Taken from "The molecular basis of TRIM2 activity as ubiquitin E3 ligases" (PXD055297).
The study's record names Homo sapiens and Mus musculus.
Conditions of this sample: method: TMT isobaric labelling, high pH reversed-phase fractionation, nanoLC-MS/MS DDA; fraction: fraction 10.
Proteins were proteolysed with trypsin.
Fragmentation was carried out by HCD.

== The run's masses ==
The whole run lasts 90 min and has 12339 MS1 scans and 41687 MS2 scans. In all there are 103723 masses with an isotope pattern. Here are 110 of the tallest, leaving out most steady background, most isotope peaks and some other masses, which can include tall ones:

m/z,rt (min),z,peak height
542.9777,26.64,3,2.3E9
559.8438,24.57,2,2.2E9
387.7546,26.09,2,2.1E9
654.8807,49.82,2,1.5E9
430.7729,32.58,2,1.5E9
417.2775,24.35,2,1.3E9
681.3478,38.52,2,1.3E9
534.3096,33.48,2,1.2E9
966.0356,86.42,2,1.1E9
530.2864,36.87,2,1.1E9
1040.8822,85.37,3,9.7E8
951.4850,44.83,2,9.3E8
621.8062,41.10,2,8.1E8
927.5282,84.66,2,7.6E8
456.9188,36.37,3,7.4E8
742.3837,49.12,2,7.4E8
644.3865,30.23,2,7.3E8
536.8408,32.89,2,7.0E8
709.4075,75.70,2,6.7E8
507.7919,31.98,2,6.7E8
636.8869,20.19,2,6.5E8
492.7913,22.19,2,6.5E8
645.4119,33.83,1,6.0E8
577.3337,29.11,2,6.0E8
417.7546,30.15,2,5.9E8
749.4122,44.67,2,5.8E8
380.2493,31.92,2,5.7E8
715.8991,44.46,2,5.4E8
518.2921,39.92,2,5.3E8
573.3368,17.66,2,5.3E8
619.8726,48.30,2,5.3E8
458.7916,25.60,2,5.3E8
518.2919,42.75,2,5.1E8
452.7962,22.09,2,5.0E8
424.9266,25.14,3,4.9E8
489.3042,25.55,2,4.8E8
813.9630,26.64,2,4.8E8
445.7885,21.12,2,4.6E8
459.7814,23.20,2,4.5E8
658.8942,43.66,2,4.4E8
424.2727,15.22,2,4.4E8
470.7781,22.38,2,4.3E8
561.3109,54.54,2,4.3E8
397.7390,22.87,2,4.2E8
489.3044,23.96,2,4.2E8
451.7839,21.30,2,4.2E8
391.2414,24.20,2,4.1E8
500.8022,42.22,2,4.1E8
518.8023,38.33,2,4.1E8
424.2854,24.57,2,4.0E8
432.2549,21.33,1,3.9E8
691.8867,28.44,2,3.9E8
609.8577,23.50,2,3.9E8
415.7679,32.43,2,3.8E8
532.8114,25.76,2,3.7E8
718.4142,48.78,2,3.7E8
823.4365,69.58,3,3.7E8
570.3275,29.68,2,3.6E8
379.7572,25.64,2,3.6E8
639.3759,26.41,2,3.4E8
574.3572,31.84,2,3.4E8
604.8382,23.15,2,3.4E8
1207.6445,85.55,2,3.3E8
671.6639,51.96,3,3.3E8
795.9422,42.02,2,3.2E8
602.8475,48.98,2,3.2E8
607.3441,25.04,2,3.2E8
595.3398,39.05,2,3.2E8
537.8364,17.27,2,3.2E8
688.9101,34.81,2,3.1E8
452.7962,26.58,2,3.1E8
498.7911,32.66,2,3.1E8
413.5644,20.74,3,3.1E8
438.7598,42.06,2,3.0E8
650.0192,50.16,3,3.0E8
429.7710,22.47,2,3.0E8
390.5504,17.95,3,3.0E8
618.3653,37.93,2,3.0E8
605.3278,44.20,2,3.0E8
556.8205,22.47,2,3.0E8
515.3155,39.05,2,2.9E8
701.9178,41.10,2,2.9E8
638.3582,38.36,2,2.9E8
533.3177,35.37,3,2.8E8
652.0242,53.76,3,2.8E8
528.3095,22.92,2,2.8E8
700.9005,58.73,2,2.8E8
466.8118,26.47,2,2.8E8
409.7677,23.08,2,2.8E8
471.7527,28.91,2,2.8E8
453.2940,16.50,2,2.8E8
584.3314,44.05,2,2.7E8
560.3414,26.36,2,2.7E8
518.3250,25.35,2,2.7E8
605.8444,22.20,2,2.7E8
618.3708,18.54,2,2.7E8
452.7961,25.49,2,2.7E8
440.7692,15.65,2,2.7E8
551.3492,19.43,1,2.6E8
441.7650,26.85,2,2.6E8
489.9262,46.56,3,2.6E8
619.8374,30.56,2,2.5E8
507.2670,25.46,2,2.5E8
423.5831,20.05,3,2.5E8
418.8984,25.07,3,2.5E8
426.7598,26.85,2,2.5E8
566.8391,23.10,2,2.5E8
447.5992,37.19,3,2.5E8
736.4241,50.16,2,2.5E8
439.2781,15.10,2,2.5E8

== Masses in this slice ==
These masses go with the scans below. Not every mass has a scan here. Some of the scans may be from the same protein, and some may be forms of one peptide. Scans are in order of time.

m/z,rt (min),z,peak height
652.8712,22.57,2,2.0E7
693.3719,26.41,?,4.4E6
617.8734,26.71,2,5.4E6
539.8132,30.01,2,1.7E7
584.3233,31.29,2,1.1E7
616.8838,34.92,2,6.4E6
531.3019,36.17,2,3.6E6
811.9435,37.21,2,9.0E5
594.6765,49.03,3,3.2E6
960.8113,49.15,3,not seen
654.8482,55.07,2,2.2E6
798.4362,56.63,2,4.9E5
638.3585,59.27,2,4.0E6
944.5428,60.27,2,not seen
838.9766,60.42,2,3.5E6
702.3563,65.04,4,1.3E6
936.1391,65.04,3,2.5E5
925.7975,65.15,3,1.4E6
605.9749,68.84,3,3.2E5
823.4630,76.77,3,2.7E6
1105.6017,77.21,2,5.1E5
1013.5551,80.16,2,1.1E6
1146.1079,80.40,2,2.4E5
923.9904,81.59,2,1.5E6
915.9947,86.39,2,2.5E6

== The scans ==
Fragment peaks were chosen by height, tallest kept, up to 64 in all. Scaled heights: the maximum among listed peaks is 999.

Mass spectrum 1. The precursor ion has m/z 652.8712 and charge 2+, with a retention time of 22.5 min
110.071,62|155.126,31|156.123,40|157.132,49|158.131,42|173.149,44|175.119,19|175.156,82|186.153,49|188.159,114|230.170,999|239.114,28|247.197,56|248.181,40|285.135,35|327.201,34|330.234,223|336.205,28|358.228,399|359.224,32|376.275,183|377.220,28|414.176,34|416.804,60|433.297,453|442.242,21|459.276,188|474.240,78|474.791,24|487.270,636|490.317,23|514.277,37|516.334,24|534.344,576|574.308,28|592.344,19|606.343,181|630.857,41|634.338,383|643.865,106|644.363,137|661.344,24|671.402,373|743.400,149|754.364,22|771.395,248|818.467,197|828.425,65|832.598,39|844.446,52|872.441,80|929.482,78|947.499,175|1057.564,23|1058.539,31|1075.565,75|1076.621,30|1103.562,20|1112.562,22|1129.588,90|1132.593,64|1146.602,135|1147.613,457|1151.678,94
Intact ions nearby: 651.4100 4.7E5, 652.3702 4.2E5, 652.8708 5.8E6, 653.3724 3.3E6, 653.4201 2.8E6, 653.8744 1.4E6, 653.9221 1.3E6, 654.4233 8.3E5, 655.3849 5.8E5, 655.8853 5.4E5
Peak annotations:
intact tag 230.170
y3 534.344
b1 358.228
b3 634.338
y4 671.402
b4 771.395
a1 330.234
y1 376.275
a3 606.343
a4 743.400
parent-NH3++ 644.363
parent-H2O++ 643.865
b5 828.425
imm H 110.071
internal FEH 414.176
y4-H2O++ 327.201
y4++ 336.205
y3-H2O 516.334
b4-NH3 754.364
Best hit: [TMT6plex]-QFEHGTK[TMT6plex]
Chance of being right: 0.60
Runners-up: -

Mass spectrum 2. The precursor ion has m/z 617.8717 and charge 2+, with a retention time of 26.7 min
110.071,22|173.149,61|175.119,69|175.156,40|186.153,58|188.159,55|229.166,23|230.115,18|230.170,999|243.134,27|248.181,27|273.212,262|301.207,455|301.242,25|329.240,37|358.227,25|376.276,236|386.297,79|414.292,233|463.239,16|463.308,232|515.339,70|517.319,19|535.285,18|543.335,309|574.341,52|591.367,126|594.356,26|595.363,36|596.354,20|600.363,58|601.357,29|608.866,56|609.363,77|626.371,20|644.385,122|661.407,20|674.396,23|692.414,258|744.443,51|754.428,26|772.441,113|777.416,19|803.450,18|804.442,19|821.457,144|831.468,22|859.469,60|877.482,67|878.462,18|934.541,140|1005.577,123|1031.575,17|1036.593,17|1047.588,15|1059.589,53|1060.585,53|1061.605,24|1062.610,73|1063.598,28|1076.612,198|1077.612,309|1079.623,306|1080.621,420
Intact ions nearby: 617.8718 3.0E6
Peak annotations:
intact tag 230.170
b1 301.207
b3 543.335
a1 273.212
y4 692.414
y1 376.276
b2 414.292
y2 463.308
y5 821.457
y6 934.541
y3 591.367
b4 644.385
b5 772.441
a2 386.297
parent-NH3++ 609.363
a3 515.339
b6 859.469
parent-H2O++ 608.866
y3-NH3 574.341
a5 744.443
internal LE 243.134
b5-H2O 754.428
b4-H2O 626.371
internal TQ 230.115
y5-H2O 803.450
Best hit: [TMT6plex]-ALETQSK[TMT6plex]
Chance of being right: 0.99
Runners-up: -
From: Ephrin type-A receptor 3 (Epha3, P29319)

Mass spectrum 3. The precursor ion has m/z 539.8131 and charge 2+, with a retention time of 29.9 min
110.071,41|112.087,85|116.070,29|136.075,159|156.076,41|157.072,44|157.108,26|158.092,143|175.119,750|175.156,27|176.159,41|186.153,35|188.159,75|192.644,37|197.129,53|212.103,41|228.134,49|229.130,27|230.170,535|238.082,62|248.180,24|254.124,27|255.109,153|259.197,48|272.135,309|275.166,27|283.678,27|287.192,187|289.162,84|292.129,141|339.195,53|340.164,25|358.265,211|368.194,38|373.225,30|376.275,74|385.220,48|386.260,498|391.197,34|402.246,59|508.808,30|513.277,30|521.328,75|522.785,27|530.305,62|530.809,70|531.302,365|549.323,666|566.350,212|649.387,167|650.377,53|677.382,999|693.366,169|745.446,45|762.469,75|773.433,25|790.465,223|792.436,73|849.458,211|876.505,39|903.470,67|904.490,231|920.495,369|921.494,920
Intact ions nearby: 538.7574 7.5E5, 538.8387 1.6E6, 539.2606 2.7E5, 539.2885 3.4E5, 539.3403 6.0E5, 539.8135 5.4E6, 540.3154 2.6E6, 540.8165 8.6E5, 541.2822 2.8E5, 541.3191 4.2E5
Peak annotations:
b4 677.382
y1 175.119
b3 549.323
intact tag 230.170
b2 386.260
parent-NH3++ 531.302
y2-NH3 272.135
b5 790.465
a2 358.265
b1 287.192
y5 693.366
a4 649.387
imm Y 136.075
y1-NH3 158.092
internal YQ 292.129
imm R-NH3 112.087
y2 289.162
a5 762.469
a3 521.328
y6 792.436
parent-H2O++ 530.809
y4 530.305
y3 402.246
internal IN 228.134
y3-NH3 385.220
a1 259.197
internal VYQ 391.197
y4-NH3 513.277
y1-H2O 157.108
b5-NH3 773.433
Best hit: [TMT6plex]-GVYQINR
Chance of being right: 0.99
Runners-up: -
From: Echinoderm microtubule-associated protein-like 4 (Eml4, Q3UMY5)

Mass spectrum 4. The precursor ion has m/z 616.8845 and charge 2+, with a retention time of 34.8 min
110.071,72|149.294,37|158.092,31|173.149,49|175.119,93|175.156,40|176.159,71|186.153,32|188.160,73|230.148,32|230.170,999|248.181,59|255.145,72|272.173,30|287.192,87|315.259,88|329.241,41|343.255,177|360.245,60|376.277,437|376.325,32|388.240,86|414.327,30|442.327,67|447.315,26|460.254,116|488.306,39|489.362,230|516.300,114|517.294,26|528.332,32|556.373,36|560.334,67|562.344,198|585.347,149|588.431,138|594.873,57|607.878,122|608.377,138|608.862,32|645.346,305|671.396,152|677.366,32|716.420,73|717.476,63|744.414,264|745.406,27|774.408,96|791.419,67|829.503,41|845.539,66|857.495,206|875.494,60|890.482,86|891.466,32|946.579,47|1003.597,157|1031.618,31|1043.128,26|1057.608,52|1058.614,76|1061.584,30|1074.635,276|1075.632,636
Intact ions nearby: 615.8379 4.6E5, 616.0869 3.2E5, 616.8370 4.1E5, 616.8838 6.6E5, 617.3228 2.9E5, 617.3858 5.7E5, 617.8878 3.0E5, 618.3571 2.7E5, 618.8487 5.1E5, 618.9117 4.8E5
Peak annotations:
intact tag 230.170
y1 376.277
b4 645.346
b5 744.414
y2 489.362
b6 857.495
parent-NH3++ 608.377
y3 588.431
parent-H2O++ 607.878
b3 516.300
b1 287.192
b2 388.240
a5 716.420
y5 845.539
y4 717.476
a2 360.245
y6 946.579
a6 829.503
a3 488.306
Best hit: [TMT6plex]-GTQEVLK[TMT6plex]
Chance of being right: 0.99
Runners-up: -
From: Leucine-rich repeat-containing protein 40 (Lrrc40, Q9CRC8)

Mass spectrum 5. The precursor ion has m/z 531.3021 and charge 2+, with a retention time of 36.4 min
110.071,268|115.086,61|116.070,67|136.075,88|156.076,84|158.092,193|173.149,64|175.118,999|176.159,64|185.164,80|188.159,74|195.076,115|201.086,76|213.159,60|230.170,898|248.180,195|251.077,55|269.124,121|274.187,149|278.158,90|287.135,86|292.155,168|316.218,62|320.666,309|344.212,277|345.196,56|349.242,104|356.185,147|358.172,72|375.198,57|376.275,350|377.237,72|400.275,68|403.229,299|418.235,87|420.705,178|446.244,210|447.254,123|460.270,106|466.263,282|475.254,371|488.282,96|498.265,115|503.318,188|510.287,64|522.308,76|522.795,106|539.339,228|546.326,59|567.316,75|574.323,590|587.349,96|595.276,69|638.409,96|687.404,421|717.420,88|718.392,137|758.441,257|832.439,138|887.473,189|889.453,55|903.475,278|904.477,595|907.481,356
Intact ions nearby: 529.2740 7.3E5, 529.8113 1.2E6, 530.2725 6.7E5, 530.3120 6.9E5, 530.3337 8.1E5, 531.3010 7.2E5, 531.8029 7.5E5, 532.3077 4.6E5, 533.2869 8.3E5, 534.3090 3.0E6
Peak annotations:
y1 175.118
intact tag 230.170
b3 574.323
b4 687.404
b2 475.254
b1 344.212
b5 758.441
y1-NH3 158.092
y6 718.392
a2 447.254
y5 587.349
y4 488.282
y2-NH3 287.135
y3-NH3 358.172
a1 316.218
a3 546.326
y3 375.198
Best hit: [TMT6plex]-NMVLAER
Chance of being right: 0.99
Runners-up: -
From: Trafficking protein particle complex 8 (Trappc8, A0A286YCX6)

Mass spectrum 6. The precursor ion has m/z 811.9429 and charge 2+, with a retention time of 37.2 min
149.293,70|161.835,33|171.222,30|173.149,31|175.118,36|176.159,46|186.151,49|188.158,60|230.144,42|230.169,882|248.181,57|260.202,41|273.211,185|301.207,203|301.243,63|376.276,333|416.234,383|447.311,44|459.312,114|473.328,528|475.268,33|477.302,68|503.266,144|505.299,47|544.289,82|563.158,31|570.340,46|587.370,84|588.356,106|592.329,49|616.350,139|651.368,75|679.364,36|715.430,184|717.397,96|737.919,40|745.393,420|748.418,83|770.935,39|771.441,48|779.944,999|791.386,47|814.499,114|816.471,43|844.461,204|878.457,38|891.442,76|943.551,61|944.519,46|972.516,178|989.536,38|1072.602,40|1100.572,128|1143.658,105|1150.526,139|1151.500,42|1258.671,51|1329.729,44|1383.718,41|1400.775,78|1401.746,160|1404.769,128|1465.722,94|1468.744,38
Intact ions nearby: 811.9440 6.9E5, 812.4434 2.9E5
Peak annotations:
parent-CH4SO++ 779.944
intact tag 230.169
b5 745.393
b2 416.234
y1 376.276
b6 844.461
b1 301.207
a1 273.211
y4-CH4SO 715.430
b7 972.516
b3 503.266
b4 616.350
b8 1100.572
y2-CH4SO 459.312
y5-CH4SO 814.499
a4 588.356
y8-CH4SO 1143.658
a5 717.397
y3-CH4SO 587.370
y3 651.368
y2-H2O 505.299
a7 944.519
a6 816.471
y6-H2O 989.536
a3 475.268
Best hit: [TMT6plex]-ADSLEVQQM[Oxidation]K[TMT6plex]
Chance of being right: 0.99
Runners-up: -
From: Merlin (Nf2, P46662)

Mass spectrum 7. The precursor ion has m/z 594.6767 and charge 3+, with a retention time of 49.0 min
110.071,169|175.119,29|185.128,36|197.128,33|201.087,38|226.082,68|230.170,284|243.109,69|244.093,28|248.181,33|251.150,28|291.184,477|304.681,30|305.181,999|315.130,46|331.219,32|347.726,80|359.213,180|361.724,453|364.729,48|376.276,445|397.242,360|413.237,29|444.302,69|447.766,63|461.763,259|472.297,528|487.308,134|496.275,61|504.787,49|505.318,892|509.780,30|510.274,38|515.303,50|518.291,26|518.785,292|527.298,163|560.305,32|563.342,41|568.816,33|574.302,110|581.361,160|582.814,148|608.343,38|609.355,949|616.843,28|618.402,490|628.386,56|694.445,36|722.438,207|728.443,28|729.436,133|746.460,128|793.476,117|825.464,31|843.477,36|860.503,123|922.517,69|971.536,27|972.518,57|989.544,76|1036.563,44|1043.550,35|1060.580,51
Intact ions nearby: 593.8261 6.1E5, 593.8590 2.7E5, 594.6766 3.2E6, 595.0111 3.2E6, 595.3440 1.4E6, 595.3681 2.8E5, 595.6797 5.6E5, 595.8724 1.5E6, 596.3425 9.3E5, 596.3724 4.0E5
Peak annotations:
b3++ 305.181
b3 609.355
y2 505.318
b2 472.297
y3 618.402
b4++ 361.724
y1 376.276
b5++ 397.242
b7++ 518.785
intact tag 230.170
b6++ 461.763
b4 722.438
b1 359.213
imm H 110.071
a3 581.361
b8++ 582.814
y2-H2O 487.308
y4-NH3 729.436
y4 746.460
y5 860.503
b5 793.476
b8-NH3++ 574.302
y6 989.544
internal NQ 243.109
b6 922.517
a2 444.302
internal EN-H2O 226.082
y6-NH3 972.518
y7 1060.580
y4-H2O++ 364.729
internal AEN 315.130
b7 1036.563
b7-NH3++ 510.274
internal AE 201.087
a4 694.445
internal LA 185.128
y5-NH3 843.477
y7-NH3 1043.550
a1 331.219
b7-H2O++ 509.780
y4-H2O 728.443
internal LH 251.150
internal EN 244.093
y6-H2O 971.536
Best hit: [TMT6plex]-ELHLAENQIEK[TMT6plex]
Chance of being right: 0.99
Runners-up: -
From: Leucine-rich repeat-containing protein 40 (Lrrc40, Q9CRC8)

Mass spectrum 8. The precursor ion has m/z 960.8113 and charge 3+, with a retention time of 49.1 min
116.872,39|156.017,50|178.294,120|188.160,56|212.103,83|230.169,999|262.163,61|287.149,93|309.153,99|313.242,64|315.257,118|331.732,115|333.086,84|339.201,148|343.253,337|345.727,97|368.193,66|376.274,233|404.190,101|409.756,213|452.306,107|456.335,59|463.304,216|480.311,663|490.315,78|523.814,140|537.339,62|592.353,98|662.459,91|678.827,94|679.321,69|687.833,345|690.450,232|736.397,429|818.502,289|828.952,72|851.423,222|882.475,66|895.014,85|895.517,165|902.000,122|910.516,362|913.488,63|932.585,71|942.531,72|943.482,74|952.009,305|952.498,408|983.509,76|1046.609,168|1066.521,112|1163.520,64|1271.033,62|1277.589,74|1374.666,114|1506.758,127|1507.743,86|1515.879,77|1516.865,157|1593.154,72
Peak annotations:
intact tag 230.169
b2 480.311
y5 736.397
y11++ 687.833
b1 343.253
b5 818.502
y1 376.274
b4 690.450
y6 851.423
y2 463.304
b5++ 409.756
b7 1046.609
internal PLQ 339.201
b7++ 523.814
b11 1506.758
a1 315.257
y11 1374.666
y8 1066.521
internal PPN 309.153
y3 592.353
b4++ 345.727
y11-H2O++ 678.827
internal C[Carbamidomethyl]GD 333.086
internal PN 212.103
y11-NH3++ 679.321
y9-NH3 1163.520
Best hit: [TMT6plex]-IHPLQIDQC[Carbamidomethyl]GDPPNNTDGSESK[TMT6plex]
Chance of being right: 0.99
Runners-up: -
From: Trafficking protein particle complex 8 (Trappc8, A0A286YCX6)

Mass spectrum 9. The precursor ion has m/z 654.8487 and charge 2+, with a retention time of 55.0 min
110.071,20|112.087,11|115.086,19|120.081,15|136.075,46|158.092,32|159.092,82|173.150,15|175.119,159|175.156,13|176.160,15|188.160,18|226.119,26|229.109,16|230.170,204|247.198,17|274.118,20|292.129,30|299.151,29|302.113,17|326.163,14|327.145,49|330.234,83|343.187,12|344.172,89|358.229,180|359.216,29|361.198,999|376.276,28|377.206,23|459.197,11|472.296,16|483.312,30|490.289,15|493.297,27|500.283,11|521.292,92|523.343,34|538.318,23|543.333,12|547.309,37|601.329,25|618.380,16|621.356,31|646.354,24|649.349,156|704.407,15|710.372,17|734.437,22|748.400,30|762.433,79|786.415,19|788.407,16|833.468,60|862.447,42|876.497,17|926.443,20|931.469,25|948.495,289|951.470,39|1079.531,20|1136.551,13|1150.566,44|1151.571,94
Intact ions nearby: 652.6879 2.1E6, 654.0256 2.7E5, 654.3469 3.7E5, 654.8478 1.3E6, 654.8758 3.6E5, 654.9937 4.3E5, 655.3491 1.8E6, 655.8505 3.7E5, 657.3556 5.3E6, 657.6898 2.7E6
Peak annotations:
y2 361.198
b6 948.495
intact tag 230.170
b1 358.229
y1 175.119
b3 649.349
b2 521.292
y2-NH3 344.172
a1 330.234
imm W 159.092
b4 762.433
b5 833.468
imm Y 136.075
y7 951.470
y1-NH3 158.092
a3 621.356
internal YQ 292.129
a2 493.297
b6-NH3 931.469
a4 734.437
internal DW-CO 274.118
internal DW 302.113
y6 788.407
y2-H2O 343.187
imm R-NH3 112.087
y3-NH3 459.197
Best hit: [TMT6plex]-QYQLADWR
Chance of being right: 0.99
Runners-up: -
From: Exosome complex component 10 (Exosc10, P56960)

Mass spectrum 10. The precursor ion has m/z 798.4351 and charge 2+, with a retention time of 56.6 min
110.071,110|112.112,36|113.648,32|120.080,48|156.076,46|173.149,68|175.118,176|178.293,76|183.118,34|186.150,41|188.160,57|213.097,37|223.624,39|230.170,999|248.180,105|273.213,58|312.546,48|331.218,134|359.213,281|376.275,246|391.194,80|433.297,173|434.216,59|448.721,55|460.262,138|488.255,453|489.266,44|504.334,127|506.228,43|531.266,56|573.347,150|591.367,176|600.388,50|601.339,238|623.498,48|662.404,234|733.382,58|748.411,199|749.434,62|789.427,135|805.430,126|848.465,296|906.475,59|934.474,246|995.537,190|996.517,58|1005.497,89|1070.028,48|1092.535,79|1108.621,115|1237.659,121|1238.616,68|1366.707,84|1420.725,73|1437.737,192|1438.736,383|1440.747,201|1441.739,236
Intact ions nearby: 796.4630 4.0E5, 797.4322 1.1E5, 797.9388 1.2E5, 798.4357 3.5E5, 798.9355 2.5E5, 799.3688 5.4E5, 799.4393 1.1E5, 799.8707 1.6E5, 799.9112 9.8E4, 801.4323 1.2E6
Peak annotations:
intact tag 230.170
b2 488.255
y7 848.465
b1 359.213
y1 376.275
b6 934.474
b3 601.339
y5 662.404
b4 748.411
y8 995.537
y4 591.367
y2 433.297
a3 573.347
a2 460.262
parent-H2O++ 789.427
a1 331.218
y3 504.334
b5 805.430
y10 1237.659
y9 1108.621
b7 1005.497
b8 1092.535
a6 906.475
imm F 120.080
y8-H2O++ 489.266
Best hit: [TMT6plex]-EELFGEASAGK[TMT6plex]
Chance of being right: 0.99
Runners-up: -
From: Syntaxin-binding protein 5-like (Stxbp5l, Q5DQR4)

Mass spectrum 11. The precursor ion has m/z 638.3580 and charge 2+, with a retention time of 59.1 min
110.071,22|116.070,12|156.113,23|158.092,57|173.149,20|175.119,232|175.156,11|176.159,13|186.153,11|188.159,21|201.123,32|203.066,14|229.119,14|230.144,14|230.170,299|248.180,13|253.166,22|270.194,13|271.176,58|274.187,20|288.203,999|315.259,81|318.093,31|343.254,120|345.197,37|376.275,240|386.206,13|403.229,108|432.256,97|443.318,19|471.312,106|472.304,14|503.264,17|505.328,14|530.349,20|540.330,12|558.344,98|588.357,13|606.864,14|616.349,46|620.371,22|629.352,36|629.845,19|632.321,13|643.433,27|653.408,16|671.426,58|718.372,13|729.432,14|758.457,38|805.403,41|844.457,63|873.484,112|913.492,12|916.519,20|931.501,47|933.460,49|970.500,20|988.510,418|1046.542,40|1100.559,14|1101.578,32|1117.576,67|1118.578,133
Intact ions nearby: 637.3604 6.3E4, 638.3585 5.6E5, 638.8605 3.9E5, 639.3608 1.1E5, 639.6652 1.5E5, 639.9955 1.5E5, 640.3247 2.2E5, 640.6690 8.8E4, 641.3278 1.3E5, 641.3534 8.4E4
Peak annotations:
y2 288.203
b7 988.510
intact tag 230.170
y1 175.119
b1 343.254
b6 873.484
y3 403.229
b2 471.312
b3 558.344
a1 315.259
y2-NH3 271.176
b4 671.426
y1-NH3 158.092
y8 933.460
y7 805.403
b5 758.457
parent-H2O++ 629.352
internal SL 201.123
internal SDD 318.093
a4 643.433
a3 530.349
b7-H2O 970.500
a2 443.318
parent-NH3++ 629.845
internal SD 203.066
internal DL 229.119
y3-NH3 386.206
y2-H2O 270.194
y6 718.372
b3-H2O 540.330
Best hit: [TMT6plex]-LQSLSDDLR
Chance of being right: 0.99
Runners-up: -
From: Leucine-rich repeat-containing protein 40 (Lrrc40, Q9CRC8)

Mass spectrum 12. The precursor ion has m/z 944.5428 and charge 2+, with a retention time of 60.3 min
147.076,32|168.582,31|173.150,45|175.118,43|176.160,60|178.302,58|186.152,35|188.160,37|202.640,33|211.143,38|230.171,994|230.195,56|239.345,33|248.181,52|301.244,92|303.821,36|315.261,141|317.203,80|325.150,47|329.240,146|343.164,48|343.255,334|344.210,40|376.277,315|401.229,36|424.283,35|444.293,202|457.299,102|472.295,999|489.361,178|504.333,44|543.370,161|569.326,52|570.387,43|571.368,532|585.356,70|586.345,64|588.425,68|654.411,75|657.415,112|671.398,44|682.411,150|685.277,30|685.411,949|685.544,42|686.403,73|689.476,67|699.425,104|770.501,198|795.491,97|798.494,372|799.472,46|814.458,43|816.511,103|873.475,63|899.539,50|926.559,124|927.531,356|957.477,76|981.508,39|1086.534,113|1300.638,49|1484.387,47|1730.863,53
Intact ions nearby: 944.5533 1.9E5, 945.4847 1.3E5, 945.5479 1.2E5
Peak annotations:
intact tag 230.171
y1 376.277
y2 489.361
b1 329.240
b7 1086.534
b2 457.299
a1 301.244
b6 957.477
b3 585.356
y3 588.425
y4 689.476
b9 1300.638
Best hit: [TMT6plex]-VQQQEDEITVLK[TMT6plex]
Chance of being right: 0.90
Runners-up: -
From: Echinoderm microtubule-associated protein-like 4 (Eml4, Q3UMY5)

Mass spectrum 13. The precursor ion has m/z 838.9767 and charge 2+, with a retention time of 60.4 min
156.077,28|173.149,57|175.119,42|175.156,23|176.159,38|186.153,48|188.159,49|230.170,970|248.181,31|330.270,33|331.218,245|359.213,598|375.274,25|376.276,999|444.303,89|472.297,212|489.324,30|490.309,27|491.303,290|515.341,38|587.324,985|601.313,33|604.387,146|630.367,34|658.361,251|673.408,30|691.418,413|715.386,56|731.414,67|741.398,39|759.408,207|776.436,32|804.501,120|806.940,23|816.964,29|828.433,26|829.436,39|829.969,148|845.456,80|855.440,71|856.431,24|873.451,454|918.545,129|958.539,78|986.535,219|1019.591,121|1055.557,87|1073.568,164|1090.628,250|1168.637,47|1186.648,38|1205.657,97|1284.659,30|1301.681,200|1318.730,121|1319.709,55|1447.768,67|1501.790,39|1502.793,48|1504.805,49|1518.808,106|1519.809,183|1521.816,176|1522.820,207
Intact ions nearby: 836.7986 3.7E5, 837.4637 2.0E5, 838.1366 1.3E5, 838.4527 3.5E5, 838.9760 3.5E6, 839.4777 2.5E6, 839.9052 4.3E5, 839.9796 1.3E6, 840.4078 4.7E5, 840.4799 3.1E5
Peak annotations:
y1 376.276
b3 587.324
intact tag 230.170
b1 359.213
b6 873.451
y4 691.418
y2 491.303
b4 658.361
y8 1090.628
a1 331.218
b7 986.535
b2 472.297
b5 759.408
b10 1301.681
b8 1073.568
parent-H2O++ 829.969
y3 604.387
y6 918.545
y7 1019.591
y10 1318.730
y5 804.501
y9 1205.657
a2 444.303
b8-H2O 1055.557
a6 845.456
a7 958.539
b6-H2O 855.440
a5 731.414
b9-H2O 1168.637
b5-H2O 741.398
b9 1186.648
a4 630.367
y4-H2O 673.408
b10-NH3 1284.659
b6-NH3 856.431
Best hit: [TMT6plex]-ELDATNISIDK[TMT6plex]
Chance of being right: 0.99
Runners-up: -
From: Ephrin type-A receptor 3 (Epha3, P29319)

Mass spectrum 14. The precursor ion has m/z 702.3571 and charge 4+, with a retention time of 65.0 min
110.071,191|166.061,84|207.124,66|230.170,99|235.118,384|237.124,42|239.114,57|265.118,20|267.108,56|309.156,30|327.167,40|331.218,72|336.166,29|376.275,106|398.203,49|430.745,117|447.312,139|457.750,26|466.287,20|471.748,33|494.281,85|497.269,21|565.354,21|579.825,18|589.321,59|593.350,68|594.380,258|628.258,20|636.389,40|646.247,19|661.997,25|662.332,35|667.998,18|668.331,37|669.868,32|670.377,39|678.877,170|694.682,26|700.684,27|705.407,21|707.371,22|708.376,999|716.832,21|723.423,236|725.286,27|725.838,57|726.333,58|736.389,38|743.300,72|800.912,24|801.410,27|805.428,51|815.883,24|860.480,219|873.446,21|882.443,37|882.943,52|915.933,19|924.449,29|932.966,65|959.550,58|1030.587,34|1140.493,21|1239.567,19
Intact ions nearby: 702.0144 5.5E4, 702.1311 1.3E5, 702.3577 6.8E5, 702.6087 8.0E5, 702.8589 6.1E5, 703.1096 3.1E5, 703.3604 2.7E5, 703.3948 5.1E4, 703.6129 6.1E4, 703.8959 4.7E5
Peak annotations:
b4 708.376
internal PH 235.118
y3 594.380
y4 723.423
y5 860.480
imm H 110.071
y10++ 678.877
y2 447.312
y5++ 430.745
y1 376.275
intact tag 230.170
b2 494.281
internal PHTYED 743.300
b1 331.218
b3 593.350
internal PH-CO 207.124
y14++ 932.966
y6 959.550
b10++ 13C 726.333
b10++ 725.838
internal HT 239.114
internal HE 267.108
y13++ 13C 882.943
b5 805.428
internal PTQA 398.203
internal TY-CO 237.124
internal PTQ 327.167
y11++ 736.389
y15+++ 13C 668.331
y13++ 882.443
y7 1030.587
b6++ 471.748
y10-H2O++ 669.868
internal PTQ-H2O 309.156
internal PHT 336.166
y12++ 13C 801.410
y12++ 800.912
b12-H2O++ 815.883
internal PTQAV 497.269
a3 565.354
y13-H2O++ 873.446
b10-H2O++ 716.832
y4-H2O 705.407
a2 466.287
internal TY 265.118
y15+++ 667.998
y8++ 579.825
Best hit: [TMT6plex]-TYVDPHTYEDPTQAVHEFAK[TMT6plex]
Chance of being right: 0.99
Runners-up: -
From: Ephrin type-A receptor 3 (Epha3, P29319)

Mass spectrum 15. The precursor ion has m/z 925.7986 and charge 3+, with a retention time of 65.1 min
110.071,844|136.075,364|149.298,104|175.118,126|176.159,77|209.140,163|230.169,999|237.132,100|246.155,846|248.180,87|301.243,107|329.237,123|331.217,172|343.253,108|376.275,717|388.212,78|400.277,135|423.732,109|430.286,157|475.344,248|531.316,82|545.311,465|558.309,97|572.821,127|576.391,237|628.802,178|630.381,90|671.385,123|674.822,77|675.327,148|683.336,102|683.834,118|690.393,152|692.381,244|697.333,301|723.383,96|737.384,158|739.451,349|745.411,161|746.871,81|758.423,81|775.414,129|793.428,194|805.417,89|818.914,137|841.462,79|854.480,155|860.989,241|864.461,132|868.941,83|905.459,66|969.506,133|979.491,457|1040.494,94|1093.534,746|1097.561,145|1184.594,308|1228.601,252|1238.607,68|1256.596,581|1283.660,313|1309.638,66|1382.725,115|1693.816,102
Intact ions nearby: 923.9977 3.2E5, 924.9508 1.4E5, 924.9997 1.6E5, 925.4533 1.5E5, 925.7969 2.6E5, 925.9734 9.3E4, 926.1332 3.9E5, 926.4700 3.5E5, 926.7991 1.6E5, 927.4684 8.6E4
Peak annotations:
intact tag 230.169
imm H 110.071
b8 1093.534
y1 376.275
b9 1256.596
b3 545.311
b7 979.491
imm Y 136.075
y4 739.451
y10 1283.660
y9 1184.594
b10++ 697.333
a9 1228.601
y2 475.344
b4 692.381
y3 576.391
b5 793.428
b1 331.217
internal HV-CO 209.140
b2 430.286
y5 854.480
y8 1097.561
y6 969.506
b6 864.461
b5-H2O 775.414
y11 1382.725
internal HV 237.132
b11++ 746.871
Best hit: [TMT6plex]-TVDFTADNYHVVSGADDYTVK[TMT6plex]
Chance of being right: 0.99
Runners-up: -
From: U3 small nucleolar RNA-associated protein 15 homolog (Utp15, Q8C7V3)

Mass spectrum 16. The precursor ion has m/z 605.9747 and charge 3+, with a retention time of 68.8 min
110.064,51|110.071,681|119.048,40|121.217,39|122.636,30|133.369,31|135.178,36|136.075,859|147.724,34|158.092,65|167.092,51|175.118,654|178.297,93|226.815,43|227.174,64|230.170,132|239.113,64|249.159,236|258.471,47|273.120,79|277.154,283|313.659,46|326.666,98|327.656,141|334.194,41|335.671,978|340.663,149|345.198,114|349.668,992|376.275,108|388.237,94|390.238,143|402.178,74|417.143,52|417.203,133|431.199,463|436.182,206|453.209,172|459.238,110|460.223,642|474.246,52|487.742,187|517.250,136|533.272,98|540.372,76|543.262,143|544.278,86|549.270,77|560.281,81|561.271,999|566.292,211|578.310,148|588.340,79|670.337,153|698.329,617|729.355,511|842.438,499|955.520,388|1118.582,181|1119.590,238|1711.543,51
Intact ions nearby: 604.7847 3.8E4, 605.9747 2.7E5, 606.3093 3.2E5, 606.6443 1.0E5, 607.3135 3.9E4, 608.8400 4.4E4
Peak annotations:
b3 561.271
b4++ 349.668
imm Y 136.075
imm H 110.071
y1 175.118
b2 460.223
b4 698.329
y5 729.355
y6 842.438
b5++ 431.199
y7 955.520
internal YL 277.154
y8 13C 1119.590
internal YL-CO 249.159
y4 566.292
y3-NH3 436.182
b6++ 487.742
y8 1118.582
y3 453.209
y10-NH3++ 670.337
b4-H2O++ 340.663
b3-H2O 543.262
internal YLL 390.238
intact tag 230.170
b1 345.198
a3 533.272
b7++ 544.278
y2-NH3 273.120
y4-NH3 549.270
internal THY 402.178
y1-NH3 158.092
internal LL 227.174
internal TH 239.113
Best hit: [TMT6plex]-DDTHYLLYIYDR
Chance of being right: 0.99
Runners-up: -
From: Exosome complex component 10 (Exosc10, P56960)

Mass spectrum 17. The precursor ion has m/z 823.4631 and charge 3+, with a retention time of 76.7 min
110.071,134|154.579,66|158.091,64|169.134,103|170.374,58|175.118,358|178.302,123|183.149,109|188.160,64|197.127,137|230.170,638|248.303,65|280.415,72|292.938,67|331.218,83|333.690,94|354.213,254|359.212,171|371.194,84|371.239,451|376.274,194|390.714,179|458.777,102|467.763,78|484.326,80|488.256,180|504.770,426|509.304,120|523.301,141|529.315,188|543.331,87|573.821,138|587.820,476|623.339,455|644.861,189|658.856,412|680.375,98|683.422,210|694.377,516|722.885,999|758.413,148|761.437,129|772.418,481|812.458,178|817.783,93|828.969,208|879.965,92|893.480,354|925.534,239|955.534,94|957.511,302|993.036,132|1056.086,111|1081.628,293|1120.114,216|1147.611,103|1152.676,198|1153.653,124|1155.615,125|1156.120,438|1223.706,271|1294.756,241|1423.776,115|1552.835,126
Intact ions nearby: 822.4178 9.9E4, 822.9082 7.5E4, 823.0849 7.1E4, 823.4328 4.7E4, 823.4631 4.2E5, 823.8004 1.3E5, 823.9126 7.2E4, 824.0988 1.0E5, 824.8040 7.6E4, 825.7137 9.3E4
Peak annotations:
b10++ 722.885
intact tag 230.170
b9++ 694.377
b11++ 772.418
b6++ 587.820
b7++ 623.339
y3 371.239
b8++ 658.856
y1 175.118
b13++ 893.480
b14++ 957.511
y10 1081.628
y12 1223.706
y3-NH3 354.213
y13 1294.756
y8 925.534
y6 683.422
b12++ 828.969
y11 1152.676
b2 488.256
y7 812.458
b1 359.212
b5++ 523.301
internal PV 197.127
b15++ 993.036
y15 1552.835
y14 1423.776
internal PV-CO 169.134
b4++ 458.777
y16++ 955.534
parent-NH3+++ 817.783
internal LEQ 371.194
a1 331.218
y4 484.326
y1-NH3 158.091
Best hit: [TMT6plex]-EEAK[TMT6plex]EEAAAGVLEQAIPVR
Chance of being right: 0.99
Runners-up: -
From: Exosome complex component 10 (Exosc10, P56960)

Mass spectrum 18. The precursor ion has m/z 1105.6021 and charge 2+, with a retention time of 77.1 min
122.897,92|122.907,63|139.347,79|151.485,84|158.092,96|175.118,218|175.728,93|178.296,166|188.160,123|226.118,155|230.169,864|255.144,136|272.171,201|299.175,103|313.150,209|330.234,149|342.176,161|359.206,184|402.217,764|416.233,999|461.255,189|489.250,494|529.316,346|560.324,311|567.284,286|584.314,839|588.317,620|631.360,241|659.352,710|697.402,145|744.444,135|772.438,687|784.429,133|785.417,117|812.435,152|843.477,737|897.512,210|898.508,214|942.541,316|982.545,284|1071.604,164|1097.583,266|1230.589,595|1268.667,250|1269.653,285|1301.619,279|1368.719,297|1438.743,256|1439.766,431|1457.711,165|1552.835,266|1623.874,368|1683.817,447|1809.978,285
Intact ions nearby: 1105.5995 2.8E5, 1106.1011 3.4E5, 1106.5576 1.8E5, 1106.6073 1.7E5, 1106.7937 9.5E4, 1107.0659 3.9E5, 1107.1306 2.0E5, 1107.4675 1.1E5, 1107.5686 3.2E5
Peak annotations:
intact tag 230.169
y5 584.314
b2 402.217
b7 843.477
b5 659.352
b6 772.438
b4 588.317
b3 489.250
b8 942.541
a4 560.324
y5-NH3 567.284
y11 1268.667
a5 631.360
y1 175.118
y8 13C 898.508
y8 897.512
internal PQS 313.150
y2 272.171
a3 461.255
y3 359.206
y3-NH3 342.176
internal PQ 226.118
y6 697.402
y2-NH3 255.144
a6 744.444
y7 784.429
y1-NH3 158.092
Best hit: [TMT6plex]-GDSVALAVQNELSIPQSPR
Chance of being right: 0.99
Runners-up: -
From: Serine/threonine-protein kinase 16 (Stk16, O88697)
Probable co-eluting peptide: [TMT6plex]-ADLPEGVAPPGLSPAEFC[Carbamidomethyl]R/2 at m/z 1106.57, with b2 416.233, b3 529.316, b6 812.435, y11 1230.589, y14 1457.711, y16 1683.817

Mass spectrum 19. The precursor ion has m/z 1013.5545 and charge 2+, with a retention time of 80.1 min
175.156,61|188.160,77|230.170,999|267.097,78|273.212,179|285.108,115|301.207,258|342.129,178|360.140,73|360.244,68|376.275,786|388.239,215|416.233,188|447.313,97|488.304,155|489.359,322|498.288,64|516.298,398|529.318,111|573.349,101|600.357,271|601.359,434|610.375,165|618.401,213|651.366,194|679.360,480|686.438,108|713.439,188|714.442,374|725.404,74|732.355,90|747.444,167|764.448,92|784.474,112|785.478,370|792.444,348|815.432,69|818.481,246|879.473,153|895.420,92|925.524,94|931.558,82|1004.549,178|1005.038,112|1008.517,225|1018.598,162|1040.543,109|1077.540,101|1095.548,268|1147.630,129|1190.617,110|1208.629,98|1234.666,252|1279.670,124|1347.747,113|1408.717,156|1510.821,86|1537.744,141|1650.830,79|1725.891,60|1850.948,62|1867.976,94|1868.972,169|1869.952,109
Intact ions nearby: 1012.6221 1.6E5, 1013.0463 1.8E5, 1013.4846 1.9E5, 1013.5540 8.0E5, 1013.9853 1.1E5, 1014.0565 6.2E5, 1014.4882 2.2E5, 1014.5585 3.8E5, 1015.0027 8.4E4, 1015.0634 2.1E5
Peak annotations:
intact tag 230.170
y1 376.275
b4 679.360
b3 516.298
b5 792.444
y2 489.359
b8 1095.548
b1 301.207
y9 1234.666
y5 818.481
b7 1008.517
b2 388.239
y3 618.401
a4 651.366
a1 273.212
parent-H2O++ 1004.549
y4 747.444
y7 1018.598
b11 1408.717
a3 488.304
b6 879.473
b12 1537.744
y8 1147.630
b10 1279.670
y10 1347.747
parent-NH3++ 1005.038
b9-H2O 1190.617
b8-H2O 1077.540
b9 1208.629
a5 764.448
y11 1510.821
y6 931.558
b13 1650.830
a2 360.244
b3-H2O 498.288
y13 1725.891
Best hit: [TMT6plex]-ASQYLSESIAEEIK[TMT6plex]
Chance of being right: 0.99
Runners-up: -
From: Ankyrin repeat domain-containing protein SOWAHC (Sowahc, Q8C0J6)

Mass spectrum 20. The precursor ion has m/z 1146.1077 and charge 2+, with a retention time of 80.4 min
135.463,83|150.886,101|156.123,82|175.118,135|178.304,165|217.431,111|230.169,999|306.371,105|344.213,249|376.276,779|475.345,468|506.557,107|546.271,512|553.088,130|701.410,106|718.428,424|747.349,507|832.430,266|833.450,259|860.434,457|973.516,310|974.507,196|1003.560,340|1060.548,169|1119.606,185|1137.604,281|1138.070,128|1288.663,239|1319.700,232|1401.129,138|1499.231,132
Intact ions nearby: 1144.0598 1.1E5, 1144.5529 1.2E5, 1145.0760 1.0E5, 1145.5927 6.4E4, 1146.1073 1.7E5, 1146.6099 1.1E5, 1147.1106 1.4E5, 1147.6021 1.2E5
Peak annotations:
intact tag 230.169
y1 376.276
b3 546.271
b5 747.349
y2 475.345
b6 860.434
y4 718.428
y7 1003.560
b7 973.516
parent-NH3++ 1137.604
a6 832.430
y5 833.450
b1 344.213
b10 1288.663
y16++ 974.507
b8 1060.548
y4-NH3 701.410
Best hit: [TMT6plex]-NSDSNLLSLDGLDNEVK[TMT6plex]
Chance of being right: 0.99
Runners-up: -
From: Trafficking protein particle complex 8 (Trappc8, A0A286YCX6)

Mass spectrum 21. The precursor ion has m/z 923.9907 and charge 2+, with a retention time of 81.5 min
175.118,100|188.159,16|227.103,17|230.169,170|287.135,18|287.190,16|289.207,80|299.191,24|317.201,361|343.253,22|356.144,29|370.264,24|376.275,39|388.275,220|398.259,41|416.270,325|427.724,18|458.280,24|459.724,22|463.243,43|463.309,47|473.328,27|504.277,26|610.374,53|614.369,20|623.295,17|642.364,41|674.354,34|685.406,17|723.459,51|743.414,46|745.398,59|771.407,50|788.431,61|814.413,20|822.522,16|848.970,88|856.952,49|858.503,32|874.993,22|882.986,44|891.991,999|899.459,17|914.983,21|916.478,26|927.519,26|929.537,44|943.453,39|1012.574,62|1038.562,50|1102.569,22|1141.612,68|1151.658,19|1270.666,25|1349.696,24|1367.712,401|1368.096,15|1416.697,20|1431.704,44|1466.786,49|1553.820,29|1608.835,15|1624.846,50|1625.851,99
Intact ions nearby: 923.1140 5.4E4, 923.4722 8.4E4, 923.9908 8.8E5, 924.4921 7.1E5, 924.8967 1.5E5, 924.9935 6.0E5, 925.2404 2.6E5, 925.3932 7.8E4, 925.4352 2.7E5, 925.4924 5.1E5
Peak annotations:
parent-CH4SO++ 891.991
y12-CH4SO 1367.712
b1 317.201
b2 416.270
a2 388.275
intact tag 230.169
y1 175.118
a1 289.207
y10-CH4SO 1141.612
y9-CH4SO 1012.574
b8-CH4SO 1038.562
b5 771.407
y13-CH4SO 1466.786
a5 743.414
y8 929.537
y12 1431.704
b4 642.364
b2-H2O 398.259
y7 858.503
internal PEE 356.144
y4 504.277
y11-CH4SO 1270.666
b8 1102.569
parent-H2O++ 914.983
a4 614.369
y2-NH3 287.135
Best hit: [TMT6plex]-SVPEEM[Oxidation]ALLQSLER
Chance of being right: 0.99
Runners-up: -
From: Leucine-rich repeat-containing protein 40 (Lrrc40, Q9CRC8)

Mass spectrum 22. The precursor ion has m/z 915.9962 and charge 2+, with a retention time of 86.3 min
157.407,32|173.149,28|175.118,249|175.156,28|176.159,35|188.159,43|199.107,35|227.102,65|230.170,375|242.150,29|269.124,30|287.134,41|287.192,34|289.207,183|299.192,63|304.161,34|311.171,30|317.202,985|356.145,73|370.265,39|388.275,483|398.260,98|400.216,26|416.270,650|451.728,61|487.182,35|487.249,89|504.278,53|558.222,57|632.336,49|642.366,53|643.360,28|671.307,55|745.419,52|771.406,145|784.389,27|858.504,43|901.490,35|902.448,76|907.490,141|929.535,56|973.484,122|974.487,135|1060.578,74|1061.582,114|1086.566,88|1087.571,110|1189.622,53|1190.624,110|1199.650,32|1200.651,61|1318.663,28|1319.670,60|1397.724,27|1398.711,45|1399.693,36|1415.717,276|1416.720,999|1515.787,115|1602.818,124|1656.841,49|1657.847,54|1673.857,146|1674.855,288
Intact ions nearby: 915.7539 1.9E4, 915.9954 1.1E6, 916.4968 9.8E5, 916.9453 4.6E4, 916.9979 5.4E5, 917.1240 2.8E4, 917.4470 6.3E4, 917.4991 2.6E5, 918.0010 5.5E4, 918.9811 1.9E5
Compared with scan 21, the neutral mass is about 15.99 Da lighter. Shared peaks include that scan's b1, b2, b4, b5, y1, y4, y7 and y8. Moved by the same mass: scan 21's b8 to 1086.566, y12 to 1415.717.
Peak annotations:
b1 317.202
b2 416.270
a2 388.275
intact tag 230.170
y12 1415.717
y1 175.118
a1 289.207
b5 771.406
b7 13C 974.487
b7 973.484
b8 13C 1087.571
b2-H2O 398.260
y4-NH3 487.249
b8 1086.566
b6 902.448
y9 1060.578
internal PEE 356.145
internal PE 227.102
internal PEEMA 558.222
y8 929.535
internal PEEMAL 671.307
y10 1189.622
y4 504.278
b4 642.366
y6 745.419
y5 632.336
y7 858.504
y2-NH3 287.134
internal PE-CO 199.107
internal PEEM 487.182
y2 304.161
b9 1199.650
internal LQ 242.150
y11 1318.663
b11-NH3 1397.724
y3-NH3 400.216
Best hit: [TMT6plex]-SVPEEMALLQSLER
Chance of being right: 0.99
Runners-up: -
From: Leucine-rich repeat-containing protein 40 (Lrrc40, Q9CRC8)

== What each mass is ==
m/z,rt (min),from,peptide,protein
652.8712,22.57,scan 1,[TMT6plex]-QFEHGTK[TMT6plex] (uncertain),-
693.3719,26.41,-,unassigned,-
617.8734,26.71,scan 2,[TMT6plex]-ALETQSK[TMT6plex],Epha3
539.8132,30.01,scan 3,[TMT6plex]-GVYQINR,Eml4
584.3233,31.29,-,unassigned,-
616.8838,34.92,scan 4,[TMT6plex]-GTQEVLK[TMT6plex],Lrrc40
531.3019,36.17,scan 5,[TMT6plex]-NMVLAER,Trappc8
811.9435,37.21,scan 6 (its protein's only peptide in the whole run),[TMT6plex]-ADSLEVQQM[Oxidation]K[TMT6plex],Nf2 (rests on one peptide)
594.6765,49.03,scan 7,[TMT6plex]-ELHLAENQIEK[TMT6plex],Lrrc40
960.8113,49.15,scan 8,[TMT6plex]-IHPLQIDQC[Carbamidomethyl]GDPPNNTDGSESK[TMT6plex],Trappc8
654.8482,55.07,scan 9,[TMT6plex]-QYQLADWR,Exosc10
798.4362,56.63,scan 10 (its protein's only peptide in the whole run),[TMT6plex]-EELFGEASAGK[TMT6plex],Stxbp5l (rests on one peptide)
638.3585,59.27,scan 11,[TMT6plex]-LQSLSDDLR,Lrrc40
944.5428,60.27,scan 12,[TMT6plex]-VQQQEDEITVLK[TMT6plex],Eml4
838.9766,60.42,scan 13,[TMT6plex]-ELDATNISIDK[TMT6plex],Epha3
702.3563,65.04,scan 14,[TMT6plex]-TYVDPHTYEDPTQAVHEFAK[TMT6plex],Epha3
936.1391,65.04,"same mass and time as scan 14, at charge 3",[TMT6plex]-TYVDPHTYEDPTQAVHEFAK[TMT6plex],Epha3
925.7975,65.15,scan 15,[TMT6plex]-TVDFTADNYHVVSGADDYTVK[TMT6plex],Utp15
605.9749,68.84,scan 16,[TMT6plex]-DDTHYLLYIYDR,Exosc10
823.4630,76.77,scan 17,[TMT6plex]-EEAK[TMT6plex]EEAAAGVLEQAIPVR,Exosc10
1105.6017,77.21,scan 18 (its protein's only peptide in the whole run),[TMT6plex]-GDSVALAVQNELSIPQSPR,Stk16 (rests on one peptide)
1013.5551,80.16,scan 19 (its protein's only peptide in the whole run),[TMT6plex]-ASQYLSESIAEEIK[TMT6plex],Sowahc (rests on one peptide)
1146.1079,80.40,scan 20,[TMT6plex]-NSDSNLLSLDGLDNEVK[TMT6plex],Trappc8
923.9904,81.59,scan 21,[TMT6plex]-SVPEEM[Oxidation]ALLQSLER,Lrrc40
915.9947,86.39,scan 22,[TMT6plex]-SVPEEMALLQSLER,Lrrc40

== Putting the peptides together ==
- Scans 2, 13 and 14: 3 peptides of Ephrin type-A receptor 3 (Epha3, P29319). These scans cover residues 595-625 and 971-977 of its 983 residues.
- Scans 3 and 12: 2 peptides of Echinoderm microtubule-associated protein-like 4 (Eml4, Q3UMY5). These scans cover residues 31-42 and 508-514 of its 988 residues.
- Scans 4, 7, 11, 21 and 22: 4 peptides of Leucine-rich repeat-containing protein 40 (Lrrc40, Q9CRC8). These scans cover residues 94-102, 269-279, 303-316 and 357-363 of its 602 residues.
- Scans 5, 8 and 20: 3 peptides of Trafficking protein particle complex 8 (Trappc8, A0A286YCX6). These scans cover residues 272-288, 298-319 and 498-504 of its 1437 residues.
- Scans 9, 16 and 17: 3 peptides of Exosome complex component 10 (Exosc10, P56960). These scans cover residues 418-425, 439-450 and 752-770 of its 887 residues.